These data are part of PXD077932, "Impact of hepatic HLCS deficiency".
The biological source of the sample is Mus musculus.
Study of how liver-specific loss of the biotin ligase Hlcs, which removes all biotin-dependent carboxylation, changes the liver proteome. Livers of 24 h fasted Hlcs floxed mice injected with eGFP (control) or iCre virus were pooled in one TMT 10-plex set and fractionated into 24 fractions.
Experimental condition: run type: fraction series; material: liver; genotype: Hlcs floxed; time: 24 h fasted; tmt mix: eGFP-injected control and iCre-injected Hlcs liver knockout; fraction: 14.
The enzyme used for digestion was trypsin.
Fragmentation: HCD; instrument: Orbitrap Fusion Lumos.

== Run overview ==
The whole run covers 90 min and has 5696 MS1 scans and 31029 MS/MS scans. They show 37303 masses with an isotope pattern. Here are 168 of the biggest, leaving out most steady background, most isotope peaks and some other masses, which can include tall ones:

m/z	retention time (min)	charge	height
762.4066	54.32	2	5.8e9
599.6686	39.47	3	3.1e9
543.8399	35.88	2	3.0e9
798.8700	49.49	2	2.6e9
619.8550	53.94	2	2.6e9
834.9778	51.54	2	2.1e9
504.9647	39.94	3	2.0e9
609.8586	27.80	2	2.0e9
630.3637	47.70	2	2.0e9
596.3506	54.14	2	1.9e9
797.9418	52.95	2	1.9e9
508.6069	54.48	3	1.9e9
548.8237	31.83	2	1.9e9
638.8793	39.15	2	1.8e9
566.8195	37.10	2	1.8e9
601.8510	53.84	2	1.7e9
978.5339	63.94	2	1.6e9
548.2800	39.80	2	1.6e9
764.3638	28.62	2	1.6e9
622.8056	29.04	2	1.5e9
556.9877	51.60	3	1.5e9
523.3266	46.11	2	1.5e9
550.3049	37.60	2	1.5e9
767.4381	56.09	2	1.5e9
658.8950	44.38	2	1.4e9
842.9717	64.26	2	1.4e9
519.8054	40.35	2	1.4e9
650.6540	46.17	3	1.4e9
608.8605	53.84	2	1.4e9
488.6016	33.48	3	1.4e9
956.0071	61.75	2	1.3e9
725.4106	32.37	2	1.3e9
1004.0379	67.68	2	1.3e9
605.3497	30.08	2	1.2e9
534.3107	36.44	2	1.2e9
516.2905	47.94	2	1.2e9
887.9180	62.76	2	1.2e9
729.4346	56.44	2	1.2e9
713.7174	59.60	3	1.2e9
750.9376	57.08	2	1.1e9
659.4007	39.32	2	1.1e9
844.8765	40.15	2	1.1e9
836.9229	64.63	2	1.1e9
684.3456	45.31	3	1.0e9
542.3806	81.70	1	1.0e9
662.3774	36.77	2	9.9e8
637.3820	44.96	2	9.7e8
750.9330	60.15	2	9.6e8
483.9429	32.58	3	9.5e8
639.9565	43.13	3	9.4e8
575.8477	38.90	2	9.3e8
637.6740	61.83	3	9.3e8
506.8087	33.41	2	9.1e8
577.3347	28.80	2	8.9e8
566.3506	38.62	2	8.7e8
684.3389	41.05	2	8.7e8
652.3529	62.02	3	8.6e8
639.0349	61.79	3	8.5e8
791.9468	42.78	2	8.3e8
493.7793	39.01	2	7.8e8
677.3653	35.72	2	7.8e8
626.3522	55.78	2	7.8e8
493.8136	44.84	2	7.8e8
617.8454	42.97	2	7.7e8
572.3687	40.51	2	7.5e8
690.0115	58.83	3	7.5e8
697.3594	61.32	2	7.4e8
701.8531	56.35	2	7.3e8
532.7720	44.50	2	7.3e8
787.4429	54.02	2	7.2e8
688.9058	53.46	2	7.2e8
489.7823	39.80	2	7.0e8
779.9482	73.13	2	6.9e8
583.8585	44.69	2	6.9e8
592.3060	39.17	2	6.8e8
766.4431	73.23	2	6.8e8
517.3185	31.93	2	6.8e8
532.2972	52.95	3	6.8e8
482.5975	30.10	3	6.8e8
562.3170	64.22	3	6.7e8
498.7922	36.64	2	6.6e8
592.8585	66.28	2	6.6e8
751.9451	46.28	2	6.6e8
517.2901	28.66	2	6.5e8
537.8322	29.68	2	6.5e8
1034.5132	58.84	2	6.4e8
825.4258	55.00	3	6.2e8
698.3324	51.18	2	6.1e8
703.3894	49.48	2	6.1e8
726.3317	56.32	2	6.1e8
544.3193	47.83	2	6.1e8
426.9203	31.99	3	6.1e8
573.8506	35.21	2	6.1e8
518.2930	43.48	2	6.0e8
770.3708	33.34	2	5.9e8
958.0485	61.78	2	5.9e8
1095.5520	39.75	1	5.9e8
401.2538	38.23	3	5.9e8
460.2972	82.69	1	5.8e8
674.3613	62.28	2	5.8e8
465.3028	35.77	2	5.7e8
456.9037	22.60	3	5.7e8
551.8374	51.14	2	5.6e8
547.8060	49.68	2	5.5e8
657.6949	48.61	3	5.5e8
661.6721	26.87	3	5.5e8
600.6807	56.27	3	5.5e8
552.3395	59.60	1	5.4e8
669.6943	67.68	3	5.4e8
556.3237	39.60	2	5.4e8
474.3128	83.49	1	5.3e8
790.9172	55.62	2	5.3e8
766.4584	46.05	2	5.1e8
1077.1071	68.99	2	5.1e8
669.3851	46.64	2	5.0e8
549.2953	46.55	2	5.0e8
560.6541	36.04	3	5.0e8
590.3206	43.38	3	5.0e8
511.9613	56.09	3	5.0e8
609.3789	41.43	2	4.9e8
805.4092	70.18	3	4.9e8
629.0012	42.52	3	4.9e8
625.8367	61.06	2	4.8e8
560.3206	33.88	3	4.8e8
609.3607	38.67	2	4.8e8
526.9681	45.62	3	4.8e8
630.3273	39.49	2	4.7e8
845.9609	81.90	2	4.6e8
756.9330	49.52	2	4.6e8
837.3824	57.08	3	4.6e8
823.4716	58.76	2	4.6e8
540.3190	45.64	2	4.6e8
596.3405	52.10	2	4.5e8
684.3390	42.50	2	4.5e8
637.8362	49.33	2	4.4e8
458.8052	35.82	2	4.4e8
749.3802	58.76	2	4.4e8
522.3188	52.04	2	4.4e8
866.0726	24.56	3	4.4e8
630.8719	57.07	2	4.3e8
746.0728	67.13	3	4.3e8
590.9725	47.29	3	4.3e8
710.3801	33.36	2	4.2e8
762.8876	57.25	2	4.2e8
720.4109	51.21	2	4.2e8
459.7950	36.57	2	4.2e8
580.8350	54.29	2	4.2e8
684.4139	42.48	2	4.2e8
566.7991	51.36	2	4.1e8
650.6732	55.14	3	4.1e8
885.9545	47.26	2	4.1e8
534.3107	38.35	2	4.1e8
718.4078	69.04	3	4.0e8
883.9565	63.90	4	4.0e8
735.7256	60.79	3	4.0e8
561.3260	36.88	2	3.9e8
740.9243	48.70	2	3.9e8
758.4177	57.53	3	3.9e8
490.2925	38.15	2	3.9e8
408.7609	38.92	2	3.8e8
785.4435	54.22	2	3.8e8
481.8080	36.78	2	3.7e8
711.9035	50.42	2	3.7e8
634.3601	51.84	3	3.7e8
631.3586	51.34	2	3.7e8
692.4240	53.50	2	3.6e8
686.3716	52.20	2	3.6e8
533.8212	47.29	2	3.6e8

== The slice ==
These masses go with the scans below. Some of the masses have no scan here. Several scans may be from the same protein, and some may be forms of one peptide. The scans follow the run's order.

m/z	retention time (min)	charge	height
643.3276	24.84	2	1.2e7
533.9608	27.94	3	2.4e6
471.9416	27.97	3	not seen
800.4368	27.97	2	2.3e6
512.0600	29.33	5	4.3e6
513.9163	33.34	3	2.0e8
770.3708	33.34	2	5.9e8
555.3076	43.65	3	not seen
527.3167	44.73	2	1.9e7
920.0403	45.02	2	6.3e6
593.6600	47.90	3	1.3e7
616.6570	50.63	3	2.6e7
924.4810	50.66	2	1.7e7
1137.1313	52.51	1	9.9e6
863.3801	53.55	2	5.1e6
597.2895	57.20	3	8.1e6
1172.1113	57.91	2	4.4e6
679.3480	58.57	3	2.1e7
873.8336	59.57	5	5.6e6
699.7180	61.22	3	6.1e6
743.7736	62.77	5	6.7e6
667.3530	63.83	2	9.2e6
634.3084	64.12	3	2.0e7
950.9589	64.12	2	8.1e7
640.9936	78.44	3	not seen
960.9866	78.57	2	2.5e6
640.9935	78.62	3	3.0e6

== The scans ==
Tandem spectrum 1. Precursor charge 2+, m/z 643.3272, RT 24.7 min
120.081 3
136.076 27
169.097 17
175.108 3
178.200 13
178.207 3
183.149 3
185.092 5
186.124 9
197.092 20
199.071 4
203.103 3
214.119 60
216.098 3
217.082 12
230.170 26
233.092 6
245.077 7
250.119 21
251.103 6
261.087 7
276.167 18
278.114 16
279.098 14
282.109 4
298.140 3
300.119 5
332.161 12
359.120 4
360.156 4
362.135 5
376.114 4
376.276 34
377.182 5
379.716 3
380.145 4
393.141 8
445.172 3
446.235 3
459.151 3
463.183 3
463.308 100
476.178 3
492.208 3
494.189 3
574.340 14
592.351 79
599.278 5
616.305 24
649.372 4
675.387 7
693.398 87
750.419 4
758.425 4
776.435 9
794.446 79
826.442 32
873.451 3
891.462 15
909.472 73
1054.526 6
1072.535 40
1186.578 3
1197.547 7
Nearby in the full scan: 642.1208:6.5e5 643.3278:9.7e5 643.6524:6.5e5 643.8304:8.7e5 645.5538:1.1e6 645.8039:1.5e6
Leading candidate: VNYDTTESK(+229.16) (prob. 0.99)
Protein: U1 small nuclear ribonucleoprotein 70 kDa (Snrnp70, Q62376)
Labelled peaks:
y2	463.308
y4	693.398
y5	794.446
y3	592.351
y6	909.472
b2	214.119
y7	1072.535
y1	376.276
imm(Y)	136.076
whole tag	230.170
internal-NY-CO	250.119
b2-NH3	197.092
internal-NY	278.114
y6-H2O	891.462
y3-H2O	574.340
internal-YD	279.098
internal-DT	217.082
a2	186.124
y5-H2O	776.435
internal-NYD	393.141
y4-H2O	675.387
y7-H2O	1054.526
internal-YD-CO	251.103
b3	377.182
internal-TT-H2O	185.092
internal-YDT-H2O	362.135
b3-NH3	360.156
internal-DT-H2O	199.071
internal-YDT	380.145
y8	1186.578
b4	492.208
internal-TT	203.103
internal-NYDT	494.189
y6-H2O++	446.235
internal-TT-CO	175.108

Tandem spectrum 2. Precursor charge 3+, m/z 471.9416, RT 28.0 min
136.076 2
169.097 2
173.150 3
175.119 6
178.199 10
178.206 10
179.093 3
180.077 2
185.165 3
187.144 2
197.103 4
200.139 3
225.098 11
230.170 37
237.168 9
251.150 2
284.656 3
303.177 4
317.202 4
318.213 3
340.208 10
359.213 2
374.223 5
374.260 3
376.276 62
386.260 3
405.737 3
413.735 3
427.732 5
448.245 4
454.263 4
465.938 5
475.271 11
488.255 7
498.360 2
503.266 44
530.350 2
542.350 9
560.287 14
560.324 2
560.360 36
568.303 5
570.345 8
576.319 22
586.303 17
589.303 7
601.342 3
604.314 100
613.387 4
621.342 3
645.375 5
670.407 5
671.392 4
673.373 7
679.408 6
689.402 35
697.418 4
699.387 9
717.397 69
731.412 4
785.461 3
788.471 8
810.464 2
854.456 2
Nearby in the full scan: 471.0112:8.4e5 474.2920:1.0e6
Leading candidate: (+229.16)-SGETLHSPK(+229.16) (prob. 0.99)
Protein: Alpha-2-HS-glycoprotein (Ahsg, P29699)
Labelled peaks:
b4	604.314
b5	717.397
y1	376.276
b3	503.266
whole tag	230.170
y3	560.360
a5	689.402
a4	576.319
b4-H2O	586.303
internal-HS	225.098
a3	475.271
y4-H2O++	340.208
y2++	237.168
y3-H2O	542.350
b5-H2O	699.387
y4-H2O	679.408
precursor-H2O+++	465.938
b2	374.223
b6++	427.732
y4	697.418
b1	317.202
internal-HS-CO	197.103
internal-LH	251.150
b6	854.456

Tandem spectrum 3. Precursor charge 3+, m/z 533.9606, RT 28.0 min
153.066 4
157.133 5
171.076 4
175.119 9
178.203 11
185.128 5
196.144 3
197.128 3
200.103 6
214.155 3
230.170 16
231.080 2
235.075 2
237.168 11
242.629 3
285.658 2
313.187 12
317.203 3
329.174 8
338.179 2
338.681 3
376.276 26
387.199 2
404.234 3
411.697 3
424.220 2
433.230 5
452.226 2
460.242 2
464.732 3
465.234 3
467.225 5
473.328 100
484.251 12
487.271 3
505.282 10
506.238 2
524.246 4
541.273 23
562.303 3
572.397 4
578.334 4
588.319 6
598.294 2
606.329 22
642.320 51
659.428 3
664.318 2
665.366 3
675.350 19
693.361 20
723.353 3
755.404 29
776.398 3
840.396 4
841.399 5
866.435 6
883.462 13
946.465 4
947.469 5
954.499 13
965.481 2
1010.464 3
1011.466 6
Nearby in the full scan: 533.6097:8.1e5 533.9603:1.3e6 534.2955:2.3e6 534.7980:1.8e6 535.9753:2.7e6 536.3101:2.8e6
Leading candidate: (+229.16)-SSTTSM(+15.99)TSVPK(+229.16) (prob. 0.99)
Protein: 26S proteasome non-ATPase regulatory subunit 2 (Psmd2, Q8VDM4)
Labelled peaks:
y2	473.328
y1	376.276
b4	606.329
b5	693.361
b5-H2O	675.350
whole tag	230.170
y2++	237.168
b3	505.282
b4-H2O	588.319
b6	840.396
y3	572.397
a4	578.334
b1	317.203
y4	659.428
b8-H2O	1010.464
b3-H2O	487.271
a5	665.366
b2	404.234
b6-CH4SO	776.398
internal-VP	197.128
internal-SM(+15.99)	235.075

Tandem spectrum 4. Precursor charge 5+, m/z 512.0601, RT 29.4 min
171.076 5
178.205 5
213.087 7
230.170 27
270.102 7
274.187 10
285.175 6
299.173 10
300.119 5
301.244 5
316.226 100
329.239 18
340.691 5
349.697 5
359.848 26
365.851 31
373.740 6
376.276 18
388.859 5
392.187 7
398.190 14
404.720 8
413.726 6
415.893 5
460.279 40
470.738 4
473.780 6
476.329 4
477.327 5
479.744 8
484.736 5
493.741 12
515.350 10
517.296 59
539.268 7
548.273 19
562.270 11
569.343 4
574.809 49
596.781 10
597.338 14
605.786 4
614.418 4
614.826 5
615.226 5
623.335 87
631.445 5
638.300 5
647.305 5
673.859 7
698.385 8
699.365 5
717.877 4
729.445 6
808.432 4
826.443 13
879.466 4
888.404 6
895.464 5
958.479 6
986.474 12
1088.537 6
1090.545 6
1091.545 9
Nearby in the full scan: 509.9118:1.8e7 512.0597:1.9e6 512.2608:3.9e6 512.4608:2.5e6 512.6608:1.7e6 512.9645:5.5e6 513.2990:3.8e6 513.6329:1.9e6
Leading candidate: (+229.16)-VMHTQC(+57.02)HSTPDSAEDVRK(+229.16) (prob. 0.99)
Protein: Alpha-2-HS-glycoprotein (Ahsg, P29699)
Labelled peaks:
y3++	316.226
y9++	623.335
y7++	517.296
y8++	574.809
b2	460.279
whole tag	230.170
y1	376.276
b1	329.239
b3	597.338
b5	826.443
b6++	493.741
b6	986.474
b7++	562.270
b8-H2O++	596.781
b3++	299.173
y2-NH3	515.350
b4	698.385
b5-H2O++	404.720
internal-PD	213.087
y10++	673.859
b5++	413.726
a6	958.479
y4-NH3	729.445
y6++	473.780
y4++	373.740
internal-PDSAED	615.226
b4++	349.697
b6-H2O++	484.736
a1	301.244
b4-H2O++	340.691
y3	631.445
b9-H2O++	647.305
y9-NH3++	614.826
internal-PDS	300.119
y9+++	415.893
y3-NH3	614.418
b5-H2O	808.432
b8++	605.786
a3	569.343

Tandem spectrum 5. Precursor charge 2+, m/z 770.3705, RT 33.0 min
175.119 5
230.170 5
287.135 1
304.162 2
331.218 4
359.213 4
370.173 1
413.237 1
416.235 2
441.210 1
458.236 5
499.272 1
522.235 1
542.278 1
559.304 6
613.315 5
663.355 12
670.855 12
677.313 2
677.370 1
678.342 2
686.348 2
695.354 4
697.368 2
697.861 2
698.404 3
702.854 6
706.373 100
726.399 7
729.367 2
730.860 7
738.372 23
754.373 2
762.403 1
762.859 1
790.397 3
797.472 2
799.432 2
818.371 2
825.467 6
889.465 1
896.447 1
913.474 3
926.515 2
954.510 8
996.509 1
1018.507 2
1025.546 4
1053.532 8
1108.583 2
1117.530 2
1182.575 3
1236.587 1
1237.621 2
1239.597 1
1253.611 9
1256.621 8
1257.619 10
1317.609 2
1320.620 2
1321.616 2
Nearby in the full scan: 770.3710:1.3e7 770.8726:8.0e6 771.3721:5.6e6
Leading candidate: (+229.16)-EGM(+15.99)NIVEAM(+15.99)ER (prob. 0.90)
Protein: Peptidyl-prolyl cis-trans isomerase A (Ppia, P17742)
Labelled peaks:
precursor-CH4SO++	738.372
b7-CH4SO	954.510
b5-CH4SO	726.399
b6-CH4SO	825.467
y1	175.119
b4-CH4SO	613.315
y4-CH4SO	458.236
whole tag	230.170
a1	331.218
b1	359.213
b8-CH4SO	1025.546
y8-CH4SO	913.474
b5	790.397
y6-CH4SO	686.348
b2	416.235
y2	304.162
b4	677.313
b7	1018.507
y10-CH4SO	1117.530
y7-CH4SO	799.432
b3-CH4SO	499.272
y4	522.235
b6	889.465
a5	762.403
y2-NH3	287.135
b9	1236.587

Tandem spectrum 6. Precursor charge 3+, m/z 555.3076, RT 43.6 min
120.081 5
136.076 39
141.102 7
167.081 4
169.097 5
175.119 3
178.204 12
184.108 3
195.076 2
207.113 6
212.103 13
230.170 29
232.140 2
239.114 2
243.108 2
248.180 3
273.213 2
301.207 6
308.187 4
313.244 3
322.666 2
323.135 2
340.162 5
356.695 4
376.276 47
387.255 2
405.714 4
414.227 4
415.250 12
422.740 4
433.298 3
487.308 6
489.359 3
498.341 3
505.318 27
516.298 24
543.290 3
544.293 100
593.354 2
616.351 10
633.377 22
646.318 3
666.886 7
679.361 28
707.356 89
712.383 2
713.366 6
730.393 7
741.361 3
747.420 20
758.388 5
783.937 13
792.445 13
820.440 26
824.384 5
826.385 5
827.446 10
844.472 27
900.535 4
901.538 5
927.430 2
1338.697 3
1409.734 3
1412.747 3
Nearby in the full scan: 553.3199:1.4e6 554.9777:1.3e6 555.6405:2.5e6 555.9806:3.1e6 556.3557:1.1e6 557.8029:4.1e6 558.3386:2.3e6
Leading candidate: (+229.16)-ANEYLPNQEK(+229.16) (prob. 0.99)
Protein: FERM, ARHGEF and pleckstrin domain-containing protein 2 (Farp2, Q91VS8)
Labelled peaks:
b3	544.293
b4	707.356
y1	376.276
imm(Y)	136.076
whole tag	230.170
a4	679.361
y5	844.472
y2	505.318
b5	820.440
a3	516.298
y3	633.377
y4	747.420
internal-PN	212.103
a5	792.445
b2	415.250
y5-NH3	827.446
y3-NH3	616.351
y4-NH3	730.393
y2-H2O	487.308
b1	301.207
internal-PNQ	340.162
y5-NH3++	414.227
y3-H2O++	308.187
y5++	422.740
internal-PN-CO	184.108
a1	273.213
internal-NQ	243.108
a2	387.255

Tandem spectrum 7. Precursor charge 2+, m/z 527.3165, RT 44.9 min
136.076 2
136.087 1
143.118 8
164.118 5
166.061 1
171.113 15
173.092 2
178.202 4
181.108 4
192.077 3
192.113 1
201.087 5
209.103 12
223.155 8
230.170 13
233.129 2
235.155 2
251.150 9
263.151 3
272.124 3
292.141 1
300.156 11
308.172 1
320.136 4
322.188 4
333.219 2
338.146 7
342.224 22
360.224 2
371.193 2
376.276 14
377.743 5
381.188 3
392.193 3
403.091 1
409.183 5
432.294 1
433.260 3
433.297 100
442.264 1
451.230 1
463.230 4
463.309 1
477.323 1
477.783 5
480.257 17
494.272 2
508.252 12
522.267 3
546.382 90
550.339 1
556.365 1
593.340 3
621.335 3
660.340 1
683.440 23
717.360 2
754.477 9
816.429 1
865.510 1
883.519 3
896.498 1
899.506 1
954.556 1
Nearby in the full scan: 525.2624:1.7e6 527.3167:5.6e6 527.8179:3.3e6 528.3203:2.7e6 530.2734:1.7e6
Leading candidate: HLAGEVAK(+229.16) (prob. 0.70)
Protein: 26S proteasome non-ATPase regulatory subunit 2 (Psmd2, Q8VDM4), if the peptide is right
Labelled peaks:
y3	546.382
a5	480.257
y1	376.276
whole tag	230.170
b5	508.252
internal-EVA	300.156
b2	251.150
a2	223.155
b3	322.188
internal-LAGE	371.193
b7-H2O	660.340

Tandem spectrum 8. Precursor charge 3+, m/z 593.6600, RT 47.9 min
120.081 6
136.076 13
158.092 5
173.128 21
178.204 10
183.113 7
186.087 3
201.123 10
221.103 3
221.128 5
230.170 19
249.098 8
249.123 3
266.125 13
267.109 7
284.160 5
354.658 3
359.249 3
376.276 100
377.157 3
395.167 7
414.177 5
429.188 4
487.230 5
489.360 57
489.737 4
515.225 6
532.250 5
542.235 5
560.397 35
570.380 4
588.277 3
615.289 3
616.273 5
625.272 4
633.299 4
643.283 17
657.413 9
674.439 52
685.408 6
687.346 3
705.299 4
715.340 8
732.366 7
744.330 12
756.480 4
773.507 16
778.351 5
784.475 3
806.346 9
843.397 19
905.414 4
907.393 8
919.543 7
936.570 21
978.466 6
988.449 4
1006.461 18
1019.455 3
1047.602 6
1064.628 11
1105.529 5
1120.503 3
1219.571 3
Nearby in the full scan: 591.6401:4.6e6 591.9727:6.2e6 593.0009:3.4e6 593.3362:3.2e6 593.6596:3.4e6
Leading candidate: VTTFEHQYVNAIK(+229.16) (prob. 0.99)
Protein: Guanine nucleotide-binding protein subunit alpha-11 (Gna11, P21278)
Labelled peaks:
y1	376.276
y2	489.360
y4	674.439
y3	560.397
y6	936.570
a2	173.128
whole tag	230.170
b7	843.397
b8	1006.461
y5	773.507
internal-HQ	266.125
imm(Y)	136.076
y7	1064.628
b2	201.123
y4-NH3	657.413
b6	715.340
internal-EH-H2O	249.098
y6-NH3	919.543
b2-H2O	183.113
internal-EH	267.109
internal-EHQ	395.167
y7-NH3	1047.602
internal-TFEH	515.225
a8	978.466
imm(F)	120.081
internal-FEH	414.177
internal-NA-CO	158.092
internal-FEHQ	542.235
internal-TF-CO	221.128
b9	1105.529
b3-H2O	284.160
y5-NH3	756.480
b8-H2O	988.449
internal-HQY	429.188
a6	687.346
internal-NA	186.087
y1-NH3	359.249
internal-EHQ-H2O	377.157
b10	1219.571
internal-TF	249.123

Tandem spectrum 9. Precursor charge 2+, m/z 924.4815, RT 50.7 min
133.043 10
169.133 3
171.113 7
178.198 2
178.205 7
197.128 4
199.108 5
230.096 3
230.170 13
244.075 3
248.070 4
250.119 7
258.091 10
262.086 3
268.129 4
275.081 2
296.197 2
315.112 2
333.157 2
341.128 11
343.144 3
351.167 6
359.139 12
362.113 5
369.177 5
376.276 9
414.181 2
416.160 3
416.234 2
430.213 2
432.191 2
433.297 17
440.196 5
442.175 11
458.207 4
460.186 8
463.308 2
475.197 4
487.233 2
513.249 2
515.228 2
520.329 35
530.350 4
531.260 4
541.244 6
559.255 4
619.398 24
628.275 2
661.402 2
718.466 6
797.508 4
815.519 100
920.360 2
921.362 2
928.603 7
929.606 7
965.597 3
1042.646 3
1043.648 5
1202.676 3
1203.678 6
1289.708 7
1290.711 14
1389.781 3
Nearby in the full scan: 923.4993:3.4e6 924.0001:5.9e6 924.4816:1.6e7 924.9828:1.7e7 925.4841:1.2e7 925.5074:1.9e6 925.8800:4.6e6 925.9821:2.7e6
Leading candidate: TPC(+57.02)TVSC(+57.02)NIPVVSGK(+229.16) (prob. 0.99)
Protein: Fibrinogen beta chain (Fgb, Q8K0E8)
Labelled peaks:
y6	815.519
y3	520.329
y4	619.398
y2	433.297
whole tag	230.170
b3	359.139
b4-H2O	442.175
b3-H2O	341.128
internal-PC(+57.02)	258.091
imm(C(cam))	133.043
y1	376.276
b4	460.186
a2	171.113
y7 13C	929.606
y10	1289.708
y7	928.603
b5-H2O	541.244
y5	718.466
internal-SC(+57.02)N	362.113
b2	199.108
internal-PC(+57.02)TV	458.207
internal-SC(+57.02)	248.070
internal-PV	197.128
internal-SC(+57.02)NI	475.197
a5	531.260
b5	559.255
y6-H2O	797.508
y8	1042.646
internal-PC(+57.02)-CO	230.096
internal-C(+57.02)T-H2O	244.075
y9	1202.676
internal-PV-CO	169.133
internal-C(+57.02)T	262.086
b8 13C	921.362
a4	432.191
b8	920.360
internal-C(+57.02)N	275.081
b6-H2O	628.275
internal-PVV	296.197

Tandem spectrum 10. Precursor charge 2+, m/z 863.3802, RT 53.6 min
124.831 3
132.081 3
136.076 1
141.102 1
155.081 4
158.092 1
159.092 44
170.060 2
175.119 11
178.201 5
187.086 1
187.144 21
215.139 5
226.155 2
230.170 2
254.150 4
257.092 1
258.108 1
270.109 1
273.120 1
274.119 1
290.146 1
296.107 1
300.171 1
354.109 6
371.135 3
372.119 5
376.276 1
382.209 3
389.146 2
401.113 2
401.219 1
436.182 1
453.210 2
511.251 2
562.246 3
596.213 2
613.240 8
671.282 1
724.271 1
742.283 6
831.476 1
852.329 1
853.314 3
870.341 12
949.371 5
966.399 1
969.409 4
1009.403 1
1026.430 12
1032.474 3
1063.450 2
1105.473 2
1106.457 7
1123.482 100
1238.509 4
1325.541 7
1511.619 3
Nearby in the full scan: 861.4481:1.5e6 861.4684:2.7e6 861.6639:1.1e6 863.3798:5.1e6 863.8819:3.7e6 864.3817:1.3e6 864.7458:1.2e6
Leading candidate: TLWSDPGVQEC(+57.02)YDR (prob. 0.99)
Protein: Guanine nucleotide-binding protein subunit alpha-11 (Gna11, P21278)
Labelled peaks:
y9	1123.482
imm(W)	159.092
a2	187.144
y6	870.341
y8	1026.430
y1	175.119
y4	613.240
y11	1325.541
y9-NH3	1106.457
y5	742.283
b2	215.139
y7	969.409
internal-PG	155.081
internal-PGV	254.150
y10	1238.509
internal-PGVQ	382.209
y6-NH3	853.314
y9++	562.246
internal-WSD-H2O	371.135
y12	1511.619
internal-WSD	389.146
y9-H2O	1105.473
internal-PGVQE	511.251
y3	453.210
y4-NH3	596.213
internal-LW	300.171
internal-WS	274.119
imm(Y)	136.076
b3	401.219
y2	290.146
internal-DPG	270.109
internal-QE	258.108
y8-NH3	1009.403
internal-PGVQEC(+57.02)	671.282
y3-NH3	436.182
y6-H2O	852.329
y1-NH3	158.092
y5-H2O	724.271
y2-NH3	273.120

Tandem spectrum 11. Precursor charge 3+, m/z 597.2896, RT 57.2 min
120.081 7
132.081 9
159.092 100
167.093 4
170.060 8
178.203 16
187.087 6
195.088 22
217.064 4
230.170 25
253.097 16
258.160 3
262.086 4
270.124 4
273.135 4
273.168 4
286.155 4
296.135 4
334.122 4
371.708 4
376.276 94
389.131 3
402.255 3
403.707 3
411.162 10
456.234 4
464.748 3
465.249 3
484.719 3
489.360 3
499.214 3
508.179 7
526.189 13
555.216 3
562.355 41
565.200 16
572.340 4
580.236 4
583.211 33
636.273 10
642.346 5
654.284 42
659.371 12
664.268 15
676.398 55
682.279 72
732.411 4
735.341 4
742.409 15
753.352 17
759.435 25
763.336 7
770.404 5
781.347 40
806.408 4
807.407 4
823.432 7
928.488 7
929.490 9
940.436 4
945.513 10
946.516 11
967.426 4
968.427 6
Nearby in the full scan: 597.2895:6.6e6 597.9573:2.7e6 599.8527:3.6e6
Leading candidate: HGTDDGVVWM(+15.99)NWK(+229.16) (prob. 0.99)
Protein: Fibrinogen beta chain (Fgb, Q8K0E8)
Labelled peaks:
imm(W)	159.092
y1	376.276
b7	682.279
y3	676.398
a7	654.284
y2	562.355
b8	781.347
b6	583.211
whole tag	230.170
y4-CH4SO	759.435
b2	195.088
a8	753.352
b6-H2O	565.200
b7-H2O	664.268
b5	526.189
y3-NH3	659.371
y5-CH4SO 13C	946.516
y5-CH4SO	945.513
b4	411.162
b8-H2O	763.336
y4	823.432
b5-H2O	508.179
b9	967.426
internal-M(+15.99)N	262.086
b3	296.135
y2-NH3++	273.168
a2	167.093
internal-VW	286.155
y4-NH3	806.408
y4-NH3 13C	807.407
internal-WM(+15.99)	334.122
a6	555.216
y4-NH3++	403.707
internal-VW-CO	258.160
internal-GTDD	389.131

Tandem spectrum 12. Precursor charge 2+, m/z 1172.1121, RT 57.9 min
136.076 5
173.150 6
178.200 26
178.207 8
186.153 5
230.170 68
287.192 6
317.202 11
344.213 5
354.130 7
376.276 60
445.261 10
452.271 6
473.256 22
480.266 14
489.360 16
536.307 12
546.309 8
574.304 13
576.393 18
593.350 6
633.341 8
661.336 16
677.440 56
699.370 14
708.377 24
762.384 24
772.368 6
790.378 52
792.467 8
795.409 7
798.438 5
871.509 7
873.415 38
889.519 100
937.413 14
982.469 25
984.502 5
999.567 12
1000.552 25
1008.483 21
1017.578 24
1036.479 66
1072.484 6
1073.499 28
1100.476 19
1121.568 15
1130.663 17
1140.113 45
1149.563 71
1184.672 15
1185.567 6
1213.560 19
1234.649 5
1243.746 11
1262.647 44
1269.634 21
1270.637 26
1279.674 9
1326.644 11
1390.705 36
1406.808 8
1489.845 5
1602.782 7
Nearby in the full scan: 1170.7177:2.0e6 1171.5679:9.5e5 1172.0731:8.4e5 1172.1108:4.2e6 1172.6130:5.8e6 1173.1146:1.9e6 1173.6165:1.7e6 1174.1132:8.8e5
Leading candidate: (+229.16)-GGETSEM(+15.99)YLIQPDTSIK(+229.16) (prob. 0.99)
Protein: Fibrinogen beta chain (Fgb, Q8K0E8)
Labelled peaks:
y6	889.519
b9-CH4SO	1149.563
whole tag	230.170
b8-CH4SO	1036.479
y1	376.276
y4	677.440
b6	790.378
precursor-CH4SO++	1140.113
b10-CH4SO	1262.647
b7-CH4SO	873.415
b11-CH4SO	1390.705
y7-NH3	1000.552
y7	1017.578
a6	762.384
b3	473.256
b9	1213.560
b8	1100.476
y3	576.393
y8	1130.663
y2	489.360
b5	661.336
b7	937.413
b4	574.304
y7-H2O	999.567
b10	1326.644
y9	1243.746
a3	445.261
a5	633.341
y10	1406.808
a4	546.309
y5	792.467
b13-CH4SO	1602.782
y6-H2O	871.509
b1	287.192
a8	1072.484
a9	1185.567
b6-H2O	772.368
imm(Y)	136.076
y11-CH4SO	1489.845
b2	344.213

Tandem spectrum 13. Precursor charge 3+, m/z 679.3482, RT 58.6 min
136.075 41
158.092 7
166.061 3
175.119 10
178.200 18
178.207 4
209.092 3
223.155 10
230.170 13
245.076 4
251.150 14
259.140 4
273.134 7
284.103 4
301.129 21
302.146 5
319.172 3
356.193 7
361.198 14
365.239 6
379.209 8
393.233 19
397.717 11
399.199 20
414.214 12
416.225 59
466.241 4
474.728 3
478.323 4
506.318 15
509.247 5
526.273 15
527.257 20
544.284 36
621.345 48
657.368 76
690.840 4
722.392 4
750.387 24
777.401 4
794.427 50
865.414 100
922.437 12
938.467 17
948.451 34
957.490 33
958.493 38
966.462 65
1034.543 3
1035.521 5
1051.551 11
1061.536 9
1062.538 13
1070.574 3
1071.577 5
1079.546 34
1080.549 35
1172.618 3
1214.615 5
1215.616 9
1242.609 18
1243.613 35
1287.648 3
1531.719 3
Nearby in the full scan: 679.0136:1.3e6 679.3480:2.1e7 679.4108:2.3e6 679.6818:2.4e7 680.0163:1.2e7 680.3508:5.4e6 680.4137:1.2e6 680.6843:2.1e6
Leading candidate: (+229.16)-YLDEDTIYHLQPSGR (prob. 0.99)
Protein: S-adenosylmethionine synthase isoform type-2 (Mat2a, Q3THS6)
Labelled peaks:
b5	865.414
y6	657.368
b6	966.462
y4	416.225
y7	794.427
b3	621.345
imm(Y)	136.075
y8 13C	958.493
y5	544.284
b7 13C	1080.549
b6-H2O	948.451
b7	1079.546
y8	957.490
b4	750.387
internal-YH	301.129
y5-NH3	527.257
y4-NH3	399.199
b1	393.233
b8	1242.609
a6	938.467
y5-H2O	526.273
b2	506.318
internal-HL	251.150
whole tag	230.170
internal-IYH	414.214
a7	1051.551
y7++	397.717
internal-HL-CO	223.155
y1	175.119
b7-H2O	1061.536
internal-HLQ	379.209
y1-NH3	158.092
internal-YH-CO	273.134
a1	365.239
a8	1214.615
y3-NH3	302.146
a2	478.323
a4	722.392
y7-NH3	777.401
internal-DE	245.076
y9	1070.574
y3	319.172

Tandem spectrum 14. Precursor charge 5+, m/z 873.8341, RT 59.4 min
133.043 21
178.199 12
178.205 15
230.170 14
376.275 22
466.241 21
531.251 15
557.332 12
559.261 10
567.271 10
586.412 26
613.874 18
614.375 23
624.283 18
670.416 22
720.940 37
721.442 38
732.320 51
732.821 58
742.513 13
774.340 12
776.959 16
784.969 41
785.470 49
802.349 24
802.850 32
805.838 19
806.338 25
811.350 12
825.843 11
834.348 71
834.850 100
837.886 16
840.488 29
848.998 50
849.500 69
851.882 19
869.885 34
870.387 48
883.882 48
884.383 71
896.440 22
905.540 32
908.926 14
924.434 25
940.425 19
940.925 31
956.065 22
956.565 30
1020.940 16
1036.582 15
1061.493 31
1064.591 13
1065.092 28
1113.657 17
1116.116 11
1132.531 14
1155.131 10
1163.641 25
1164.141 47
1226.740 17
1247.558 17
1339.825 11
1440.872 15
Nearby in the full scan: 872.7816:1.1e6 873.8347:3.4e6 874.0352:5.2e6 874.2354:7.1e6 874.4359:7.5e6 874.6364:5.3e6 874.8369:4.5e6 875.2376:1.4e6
Leading candidate: RPPDAGGC(+57.02)LHADTDM(+15.99)GVLC(+57.02)PTGC(+57.02)TLQQTLLNQERPIK(+229.16) (prob. 0.99)
Protein: Fibrinogen beta chain (Fgb, Q8K0E8)
Labelled peaks:
b16++ 13C	834.850
b17++ 13C	884.383
b16++	834.348
y12++ 13C	849.500
b14++ 13C	732.821
b14++	732.320
y12++	848.998
y11++ 13C	785.470
b17++	883.882
y18++ 13C	1164.141
y11++	784.969
y10++ 13C	721.442
y10++	720.940
y13++	905.540
b18++ 13C	940.925
b10	1061.493
y14++ 13C	956.565
y12-NH3++	840.488
y16++ 13C	1065.092
y3	586.412
y18++	1163.641
b15++ 13C	806.338
b9	924.434
y8++ 13C	614.375
y1	376.275
y9++	670.416
a9	896.440
y14++	956.065
b4	466.241
imm(C(cam))	133.043
b15++	805.838
b18++	940.425
b12++	624.283
y8++	613.874
y8	1226.740
b12	1247.558
y7	1113.657
y10	1440.872
b10++	531.251
b11	1132.531
whole tag	230.170
y16++	1064.591
y4	742.513
y7++	557.332
b8	811.350
y9	1339.825
y18-NH3++	1155.131

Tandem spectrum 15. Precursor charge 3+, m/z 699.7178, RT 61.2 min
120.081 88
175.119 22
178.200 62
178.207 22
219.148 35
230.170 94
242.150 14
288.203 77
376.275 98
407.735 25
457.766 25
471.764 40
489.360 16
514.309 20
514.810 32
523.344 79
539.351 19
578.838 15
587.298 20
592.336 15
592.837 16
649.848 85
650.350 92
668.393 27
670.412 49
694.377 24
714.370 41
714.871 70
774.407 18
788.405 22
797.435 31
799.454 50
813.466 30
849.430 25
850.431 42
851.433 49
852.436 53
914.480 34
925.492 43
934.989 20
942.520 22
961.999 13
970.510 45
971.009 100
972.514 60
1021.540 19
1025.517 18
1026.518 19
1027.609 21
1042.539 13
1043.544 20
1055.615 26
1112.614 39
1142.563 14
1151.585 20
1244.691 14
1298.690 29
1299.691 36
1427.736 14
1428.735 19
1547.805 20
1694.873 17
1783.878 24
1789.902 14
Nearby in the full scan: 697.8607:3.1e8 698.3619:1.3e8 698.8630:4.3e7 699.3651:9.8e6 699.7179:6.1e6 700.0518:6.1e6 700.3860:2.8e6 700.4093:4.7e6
Leading candidate: (+229.16)-GLREEQIQDEFFK(+229.16) (prob. 0.99)
Protein: Damage-control phosphatase ARMT1 (Armt1, A6H630)
Labelled peaks:
y1	376.275
whole tag	230.170
b9++ 13C	650.350
imm(F)	120.081
b9++	649.848
y2	523.344
b10++ 13C	714.871
b12-H2O++	852.436
y4	799.454
y3	670.412
b6-NH3	925.492
b10++	714.370
b6++	471.764
b9 13C	1299.691
y5	914.480
b5-NH3	797.435
b9	1298.690
b4-NH3	668.393
b5++	407.735
b6	942.520
b3-NH3	539.351
y6-NH3 13C	1026.518
b10 13C	1428.735
y6-NH3	1025.517
b8++ 13C	592.837
b8++	592.336
b10	1427.736
internal-QI	242.150
y6	1042.539

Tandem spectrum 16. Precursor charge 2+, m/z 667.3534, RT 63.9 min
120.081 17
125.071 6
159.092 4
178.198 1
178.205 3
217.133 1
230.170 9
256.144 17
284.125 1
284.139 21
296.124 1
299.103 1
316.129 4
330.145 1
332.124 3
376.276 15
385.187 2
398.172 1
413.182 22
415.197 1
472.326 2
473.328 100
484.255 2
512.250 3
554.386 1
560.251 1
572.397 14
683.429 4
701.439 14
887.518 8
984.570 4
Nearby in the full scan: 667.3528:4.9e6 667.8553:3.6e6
Leading candidate: DSFPWEVPK(+229.16) (prob. 0.99)
Protein: S-adenosylmethionine synthase isoform type-2 (Mat2a, Q3THS6)
Labelled peaks:
y2	473.328
internal-PWE	413.182
internal-PW	284.139
imm(F)	120.081
internal-PW-CO	256.144
y1	376.276
y3	572.397
y4	701.439
whole tag	230.170
y5	887.518
internal-WE	316.129
y4-H2O	683.429
imm(W)	159.092
y6	984.570
internal-PWEV	512.250
b3-H2O	332.124
y3-H2O	554.386
internal-WEV	415.197
internal-FPWE	560.251

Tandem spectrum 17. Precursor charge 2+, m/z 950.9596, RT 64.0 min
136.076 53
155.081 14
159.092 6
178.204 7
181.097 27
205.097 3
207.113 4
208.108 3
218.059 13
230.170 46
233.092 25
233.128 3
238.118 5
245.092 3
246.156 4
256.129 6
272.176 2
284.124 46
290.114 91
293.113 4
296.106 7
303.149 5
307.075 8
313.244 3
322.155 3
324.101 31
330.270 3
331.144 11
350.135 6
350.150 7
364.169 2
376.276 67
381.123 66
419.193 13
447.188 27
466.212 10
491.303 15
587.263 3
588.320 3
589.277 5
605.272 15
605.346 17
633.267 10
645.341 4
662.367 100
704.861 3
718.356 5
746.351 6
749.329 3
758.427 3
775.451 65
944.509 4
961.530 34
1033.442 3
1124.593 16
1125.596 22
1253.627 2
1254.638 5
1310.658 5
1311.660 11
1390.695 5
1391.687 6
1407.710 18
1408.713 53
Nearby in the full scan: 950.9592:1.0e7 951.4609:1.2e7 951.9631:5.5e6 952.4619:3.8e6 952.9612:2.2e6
Leading candidate: YC(+57.02)GLPGEYWLGNDK(+229.16) (prob. 0.99)
Protein: Fibrinogen beta chain (Fgb, Q8K0E8)
Labelled peaks:
y4	662.367
y1	376.276
b3	381.123
y5	775.451
imm(Y)	136.076
internal-PGE	284.124
whole tag	230.170
y6	961.530
b2	324.101
internal-PGEY	447.188
y7 13C	1125.596
y10	1407.710
y3	605.346
y7	1124.593
y2	491.303
internal-PG	155.081
internal-C(+57.02)G	218.059
internal-C(+57.02)GL	331.144
internal-PGEYW	633.267
internal-YW	350.150
a2	296.106
internal-GEY	350.135
internal-PGEYWL	746.351
imm(W)	159.092
y10-NH3 13C	1391.687
y9	1310.658
y10-NH3	1390.695
internal-EY	293.113
y6-NH3	944.509
y4-NH3	645.341
y3-NH3	588.320
internal-YW-CO	322.155
y5-NH3	758.427
y8	1253.627

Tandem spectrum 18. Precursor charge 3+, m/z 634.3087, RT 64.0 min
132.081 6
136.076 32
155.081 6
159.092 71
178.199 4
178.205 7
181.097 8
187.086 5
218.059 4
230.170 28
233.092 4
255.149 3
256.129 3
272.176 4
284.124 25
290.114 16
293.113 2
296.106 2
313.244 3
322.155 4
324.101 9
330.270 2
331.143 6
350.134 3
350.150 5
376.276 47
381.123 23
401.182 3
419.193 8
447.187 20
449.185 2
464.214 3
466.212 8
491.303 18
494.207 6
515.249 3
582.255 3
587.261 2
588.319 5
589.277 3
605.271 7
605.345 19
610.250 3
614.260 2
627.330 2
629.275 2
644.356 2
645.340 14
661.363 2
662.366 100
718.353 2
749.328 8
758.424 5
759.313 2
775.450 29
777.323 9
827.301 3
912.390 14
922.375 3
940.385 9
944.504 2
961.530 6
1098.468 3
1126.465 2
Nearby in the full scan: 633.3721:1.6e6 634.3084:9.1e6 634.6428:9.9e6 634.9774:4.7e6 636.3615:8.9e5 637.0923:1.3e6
The same neutral mass as scan 17, in a different charge state and at about the same time. Recurring here: scan 17's b2, b3, y1, y2, y3, y4, y5 and y6.
Leading candidate: YC(+57.02)GLPGEYWLGNDK(+229.16) (prob. 0.99)
Protein: Fibrinogen beta chain (Fgb, Q8K0E8)
Labelled peaks:
y4	662.366
imm(W)	159.092
y1	376.276
imm(Y)	136.076
y5	775.450
whole tag	230.170
internal-PGE	284.124
b3	381.123
internal-PGEY	447.187
y3	605.345
y2	491.303
a8	912.390
y4-NH3	645.340
b8	940.385
b7	777.323
b2	324.101
a4	466.212
a7	749.328
b4	494.207
internal-C(+57.02)GL	331.143
internal-PG	155.081
y6	961.530
internal-YW	350.150
y3-NH3	588.319
y5-NH3	758.424
internal-C(+57.02)G	218.059
internal-YW-CO	322.155
internal-GEY	350.134
a9	1098.468
b8-H2O	922.375
a2	296.106
y4-H2O	644.356
y6-NH3	944.504
b7-H2O	759.313
internal-EY	293.113
b9	1126.465

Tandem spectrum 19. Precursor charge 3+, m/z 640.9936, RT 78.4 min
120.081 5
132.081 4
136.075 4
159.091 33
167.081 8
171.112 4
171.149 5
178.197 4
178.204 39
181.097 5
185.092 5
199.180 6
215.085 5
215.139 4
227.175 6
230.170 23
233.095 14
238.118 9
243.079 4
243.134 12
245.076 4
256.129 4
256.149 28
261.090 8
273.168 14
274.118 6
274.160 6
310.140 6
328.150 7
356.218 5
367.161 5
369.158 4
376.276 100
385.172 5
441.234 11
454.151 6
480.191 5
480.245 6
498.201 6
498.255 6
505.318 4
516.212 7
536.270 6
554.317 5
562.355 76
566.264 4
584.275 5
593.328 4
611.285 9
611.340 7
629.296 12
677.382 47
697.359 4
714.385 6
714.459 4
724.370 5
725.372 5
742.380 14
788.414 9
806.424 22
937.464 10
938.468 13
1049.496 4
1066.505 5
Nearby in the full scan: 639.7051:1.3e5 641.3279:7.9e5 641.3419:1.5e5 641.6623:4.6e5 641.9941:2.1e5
Leading candidate: MGPTELLIEMEDWK(+229.16) (prob. 0.99)
Protein: Fibrinogen beta chain (Fgb, Q8K0E8)
Labelled peaks:
y1	376.276
y2	562.355
y3	677.382
imm(W)	159.091
whole tag	230.170
y4	806.424
y2-NH3++	273.168
internal-EM-CO	233.095
b7	742.380
b6	629.296
internal-EL	243.134
internal-PTEL	441.234
y5	937.464
y4-H2O	788.414
b6-H2O	611.285
internal-GPT-H2O	238.118
internal-EM	261.090
internal-PTE	328.150
b5	516.212
internal-PTE-H2O	310.140
a7	714.385
b5-H2O	498.201
internal-LL	227.175
internal-LL-CO	199.180
internal-GPTE	385.172
internal-ELL	356.218
y6	1066.505
b7-H2O	724.370
internal-PTELL	554.317
internal-EM-H2O	243.079
internal-GPT	256.129
internal-EL-CO	215.139
b4-H2O	369.158
internal-ED	245.076

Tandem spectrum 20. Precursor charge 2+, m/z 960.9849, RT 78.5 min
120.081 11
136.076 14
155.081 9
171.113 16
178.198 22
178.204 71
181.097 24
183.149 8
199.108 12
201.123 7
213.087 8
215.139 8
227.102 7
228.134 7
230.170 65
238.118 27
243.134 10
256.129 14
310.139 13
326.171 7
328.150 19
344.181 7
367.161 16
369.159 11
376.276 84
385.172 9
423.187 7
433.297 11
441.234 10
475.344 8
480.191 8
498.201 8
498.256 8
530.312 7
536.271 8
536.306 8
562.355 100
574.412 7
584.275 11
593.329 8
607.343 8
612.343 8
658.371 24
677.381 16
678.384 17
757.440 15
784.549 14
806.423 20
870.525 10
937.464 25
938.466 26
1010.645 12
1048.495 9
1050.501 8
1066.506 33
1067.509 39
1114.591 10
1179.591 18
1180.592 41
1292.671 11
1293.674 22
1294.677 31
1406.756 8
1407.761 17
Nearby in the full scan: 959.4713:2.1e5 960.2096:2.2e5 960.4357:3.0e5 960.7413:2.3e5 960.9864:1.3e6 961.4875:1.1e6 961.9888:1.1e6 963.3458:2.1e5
Same neutral mass as scan 19, at another charge and at about the same time. Recurring here: that scan's y1, y2, y3, y4, y5 and y6.
Leading candidate: MGPTELLIEMEDWK(+229.16) (prob. 0.99)
Protein: Fibrinogen beta chain (Fgb, Q8K0E8)
Labelled peaks:
y2	562.355
y1	376.276
whole tag	230.170
y6 13C	1067.509
y6	1066.506
internal-GPT-H2O	238.118
y5 13C	938.466
y5	937.464
y4	806.423
internal-PTE	328.150
y7	1179.591
y3	677.381
internal-GPT	256.129
internal-PTE-H2O	310.139
y8	1292.671
b4-H2O	369.159
internal-PTEL	441.234
internal-GPTE	385.172
y6-H2O	1048.495
b5-H2O	498.201
internal-TEL	344.181
internal-TEL-H2O	326.171

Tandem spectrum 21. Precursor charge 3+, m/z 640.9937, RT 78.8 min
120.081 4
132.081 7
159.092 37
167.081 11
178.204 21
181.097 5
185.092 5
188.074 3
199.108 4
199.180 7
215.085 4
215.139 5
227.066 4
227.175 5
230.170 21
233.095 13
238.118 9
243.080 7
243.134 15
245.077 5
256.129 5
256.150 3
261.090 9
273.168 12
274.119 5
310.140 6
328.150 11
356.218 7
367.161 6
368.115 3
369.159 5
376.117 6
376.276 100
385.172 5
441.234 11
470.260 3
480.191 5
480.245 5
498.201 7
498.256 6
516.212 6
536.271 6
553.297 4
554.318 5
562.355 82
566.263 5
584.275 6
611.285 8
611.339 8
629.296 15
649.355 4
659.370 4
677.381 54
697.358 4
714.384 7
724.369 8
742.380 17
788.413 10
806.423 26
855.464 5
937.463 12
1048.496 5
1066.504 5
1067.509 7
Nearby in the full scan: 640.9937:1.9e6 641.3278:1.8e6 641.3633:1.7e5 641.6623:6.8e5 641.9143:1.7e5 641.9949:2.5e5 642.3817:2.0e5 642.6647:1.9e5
Same precursor as scan 19 and at about the same time. Shared peaks include scan 19's b6, b7, y1, y2, y3, y4, y5 and y6.
Leading candidate: MGPTELLIEMEDWK(+229.16) (prob. 0.99)
Protein: Fibrinogen beta chain (Fgb, Q8K0E8)
Labelled peaks:
y1	376.276
y2	562.355
y3	677.381
imm(W)	159.092
y4	806.423
whole tag	230.170
b7	742.380
internal-EL	243.134
b6	629.296
internal-EM-CO	233.095
y2-NH3++	273.168
y5	937.463
internal-PTE	328.150
internal-PTEL	441.234
y4-H2O	788.413
internal-GPT-H2O	238.118
internal-EM	261.090
b7-H2O	724.369
b6-H2O	611.285
internal-LL-CO	199.180
a7	714.384
b5-H2O	498.201
internal-ELL	356.218
internal-EM-H2O	243.080
internal-PTE-H2O	310.140
b5	516.212
internal-MED	376.117
internal-PTELL	554.318
y6	1066.504
internal-EL-CO	215.139
internal-GPT	256.129
internal-PT-H2O	181.097
internal-GPTE	385.172
internal-LL	227.175
b8	855.464
internal-ED	245.077
y6-H2O	1048.496
b4-H2O	369.159
internal-PT	199.108
y3-H2O	659.370
internal-ED-H2O	227.066

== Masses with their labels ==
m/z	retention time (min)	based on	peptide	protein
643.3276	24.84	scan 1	VNYDTTESK(+229.16)	Snrnp70
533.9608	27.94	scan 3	(+229.16)-SSTTSM(+15.99)TSVPK(+229.16)	Psmd2
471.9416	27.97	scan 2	(+229.16)-SGETLHSPK(+229.16)	Ahsg
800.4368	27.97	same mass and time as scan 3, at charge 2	(+229.16)-SSTTSM(+15.99)TSVPK(+229.16)	Psmd2
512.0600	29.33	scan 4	(+229.16)-VMHTQC(+57.02)HSTPDSAEDVRK(+229.16)	Ahsg
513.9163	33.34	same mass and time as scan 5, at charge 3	(+229.16)-EGM(+15.99)NIVEAM(+15.99)ER	Ppia
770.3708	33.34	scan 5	(+229.16)-EGM(+15.99)NIVEAM(+15.99)ER	Ppia
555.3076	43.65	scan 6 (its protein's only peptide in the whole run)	(+229.16)-ANEYLPNQEK(+229.16)	Farp2 (rests on one peptide)
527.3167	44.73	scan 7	HLAGEVAK(+229.16) (uncertain)	Psmd2, if the peptide is right
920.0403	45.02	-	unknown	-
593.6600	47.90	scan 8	VTTFEHQYVNAIK(+229.16)	Gna11
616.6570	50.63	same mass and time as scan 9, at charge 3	TPC(+57.02)TVSC(+57.02)NIPVVSGK(+229.16)	Fgb
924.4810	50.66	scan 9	TPC(+57.02)TVSC(+57.02)NIPVVSGK(+229.16)	Fgb
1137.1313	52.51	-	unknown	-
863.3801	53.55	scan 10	TLWSDPGVQEC(+57.02)YDR	Gna11
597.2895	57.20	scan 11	HGTDDGVVWM(+15.99)NWK(+229.16)	Fgb
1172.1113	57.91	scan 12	(+229.16)-GGETSEM(+15.99)YLIQPDTSIK(+229.16)	Fgb
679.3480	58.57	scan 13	(+229.16)-YLDEDTIYHLQPSGR	Mat2a
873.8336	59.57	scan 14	RPPDAGGC(+57.02)LHADTDM(+15.99)GVLC(+57.02)PTGC(+57.02)TLQQTLLNQERPIK(+229.16)	Fgb
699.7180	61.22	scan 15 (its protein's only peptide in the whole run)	(+229.16)-GLREEQIQDEFFK(+229.16)	Armt1 (rests on one peptide)
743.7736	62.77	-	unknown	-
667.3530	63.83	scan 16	DSFPWEVPK(+229.16)	Mat2a
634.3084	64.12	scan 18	YC(+57.02)GLPGEYWLGNDK(+229.16)	Fgb
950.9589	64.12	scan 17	YC(+57.02)GLPGEYWLGNDK(+229.16)	Fgb
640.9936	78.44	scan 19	MGPTELLIEMEDWK(+229.16)	Fgb
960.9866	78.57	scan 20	MGPTELLIEMEDWK(+229.16)	Fgb
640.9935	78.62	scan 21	MGPTELLIEMEDWK(+229.16)	Fgb

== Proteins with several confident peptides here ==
- Scans 2 and 4: 2 peptides of Alpha-2-HS-glycoprotein (Ahsg, P29699). These scans cover residues 127-144 and 314-322 of its 345 residues.
- Scans 8 and 10: 2 peptides of Guanine nucleotide-binding protein subunit alpha-11 (Gna11, P21278). These scans cover residues 121-147 of its 359 residues.
- Scans 9, 11, 12, 14, 17, 18, 19, 20 and 21: 6 peptides of Fibrinogen beta chain (Fgb, Q8K0E8). These scans cover residues 78-114, 215-229, 238-254, 305-318, 325-338 and 449-461 of its 481 residues.
- Scans 13 and 16: 2 peptides of S-adenosylmethionine synthase isoform type-2 (Mat2a, Q3THS6). These scans cover residues 235-249 and 383-391 of its 395 residues.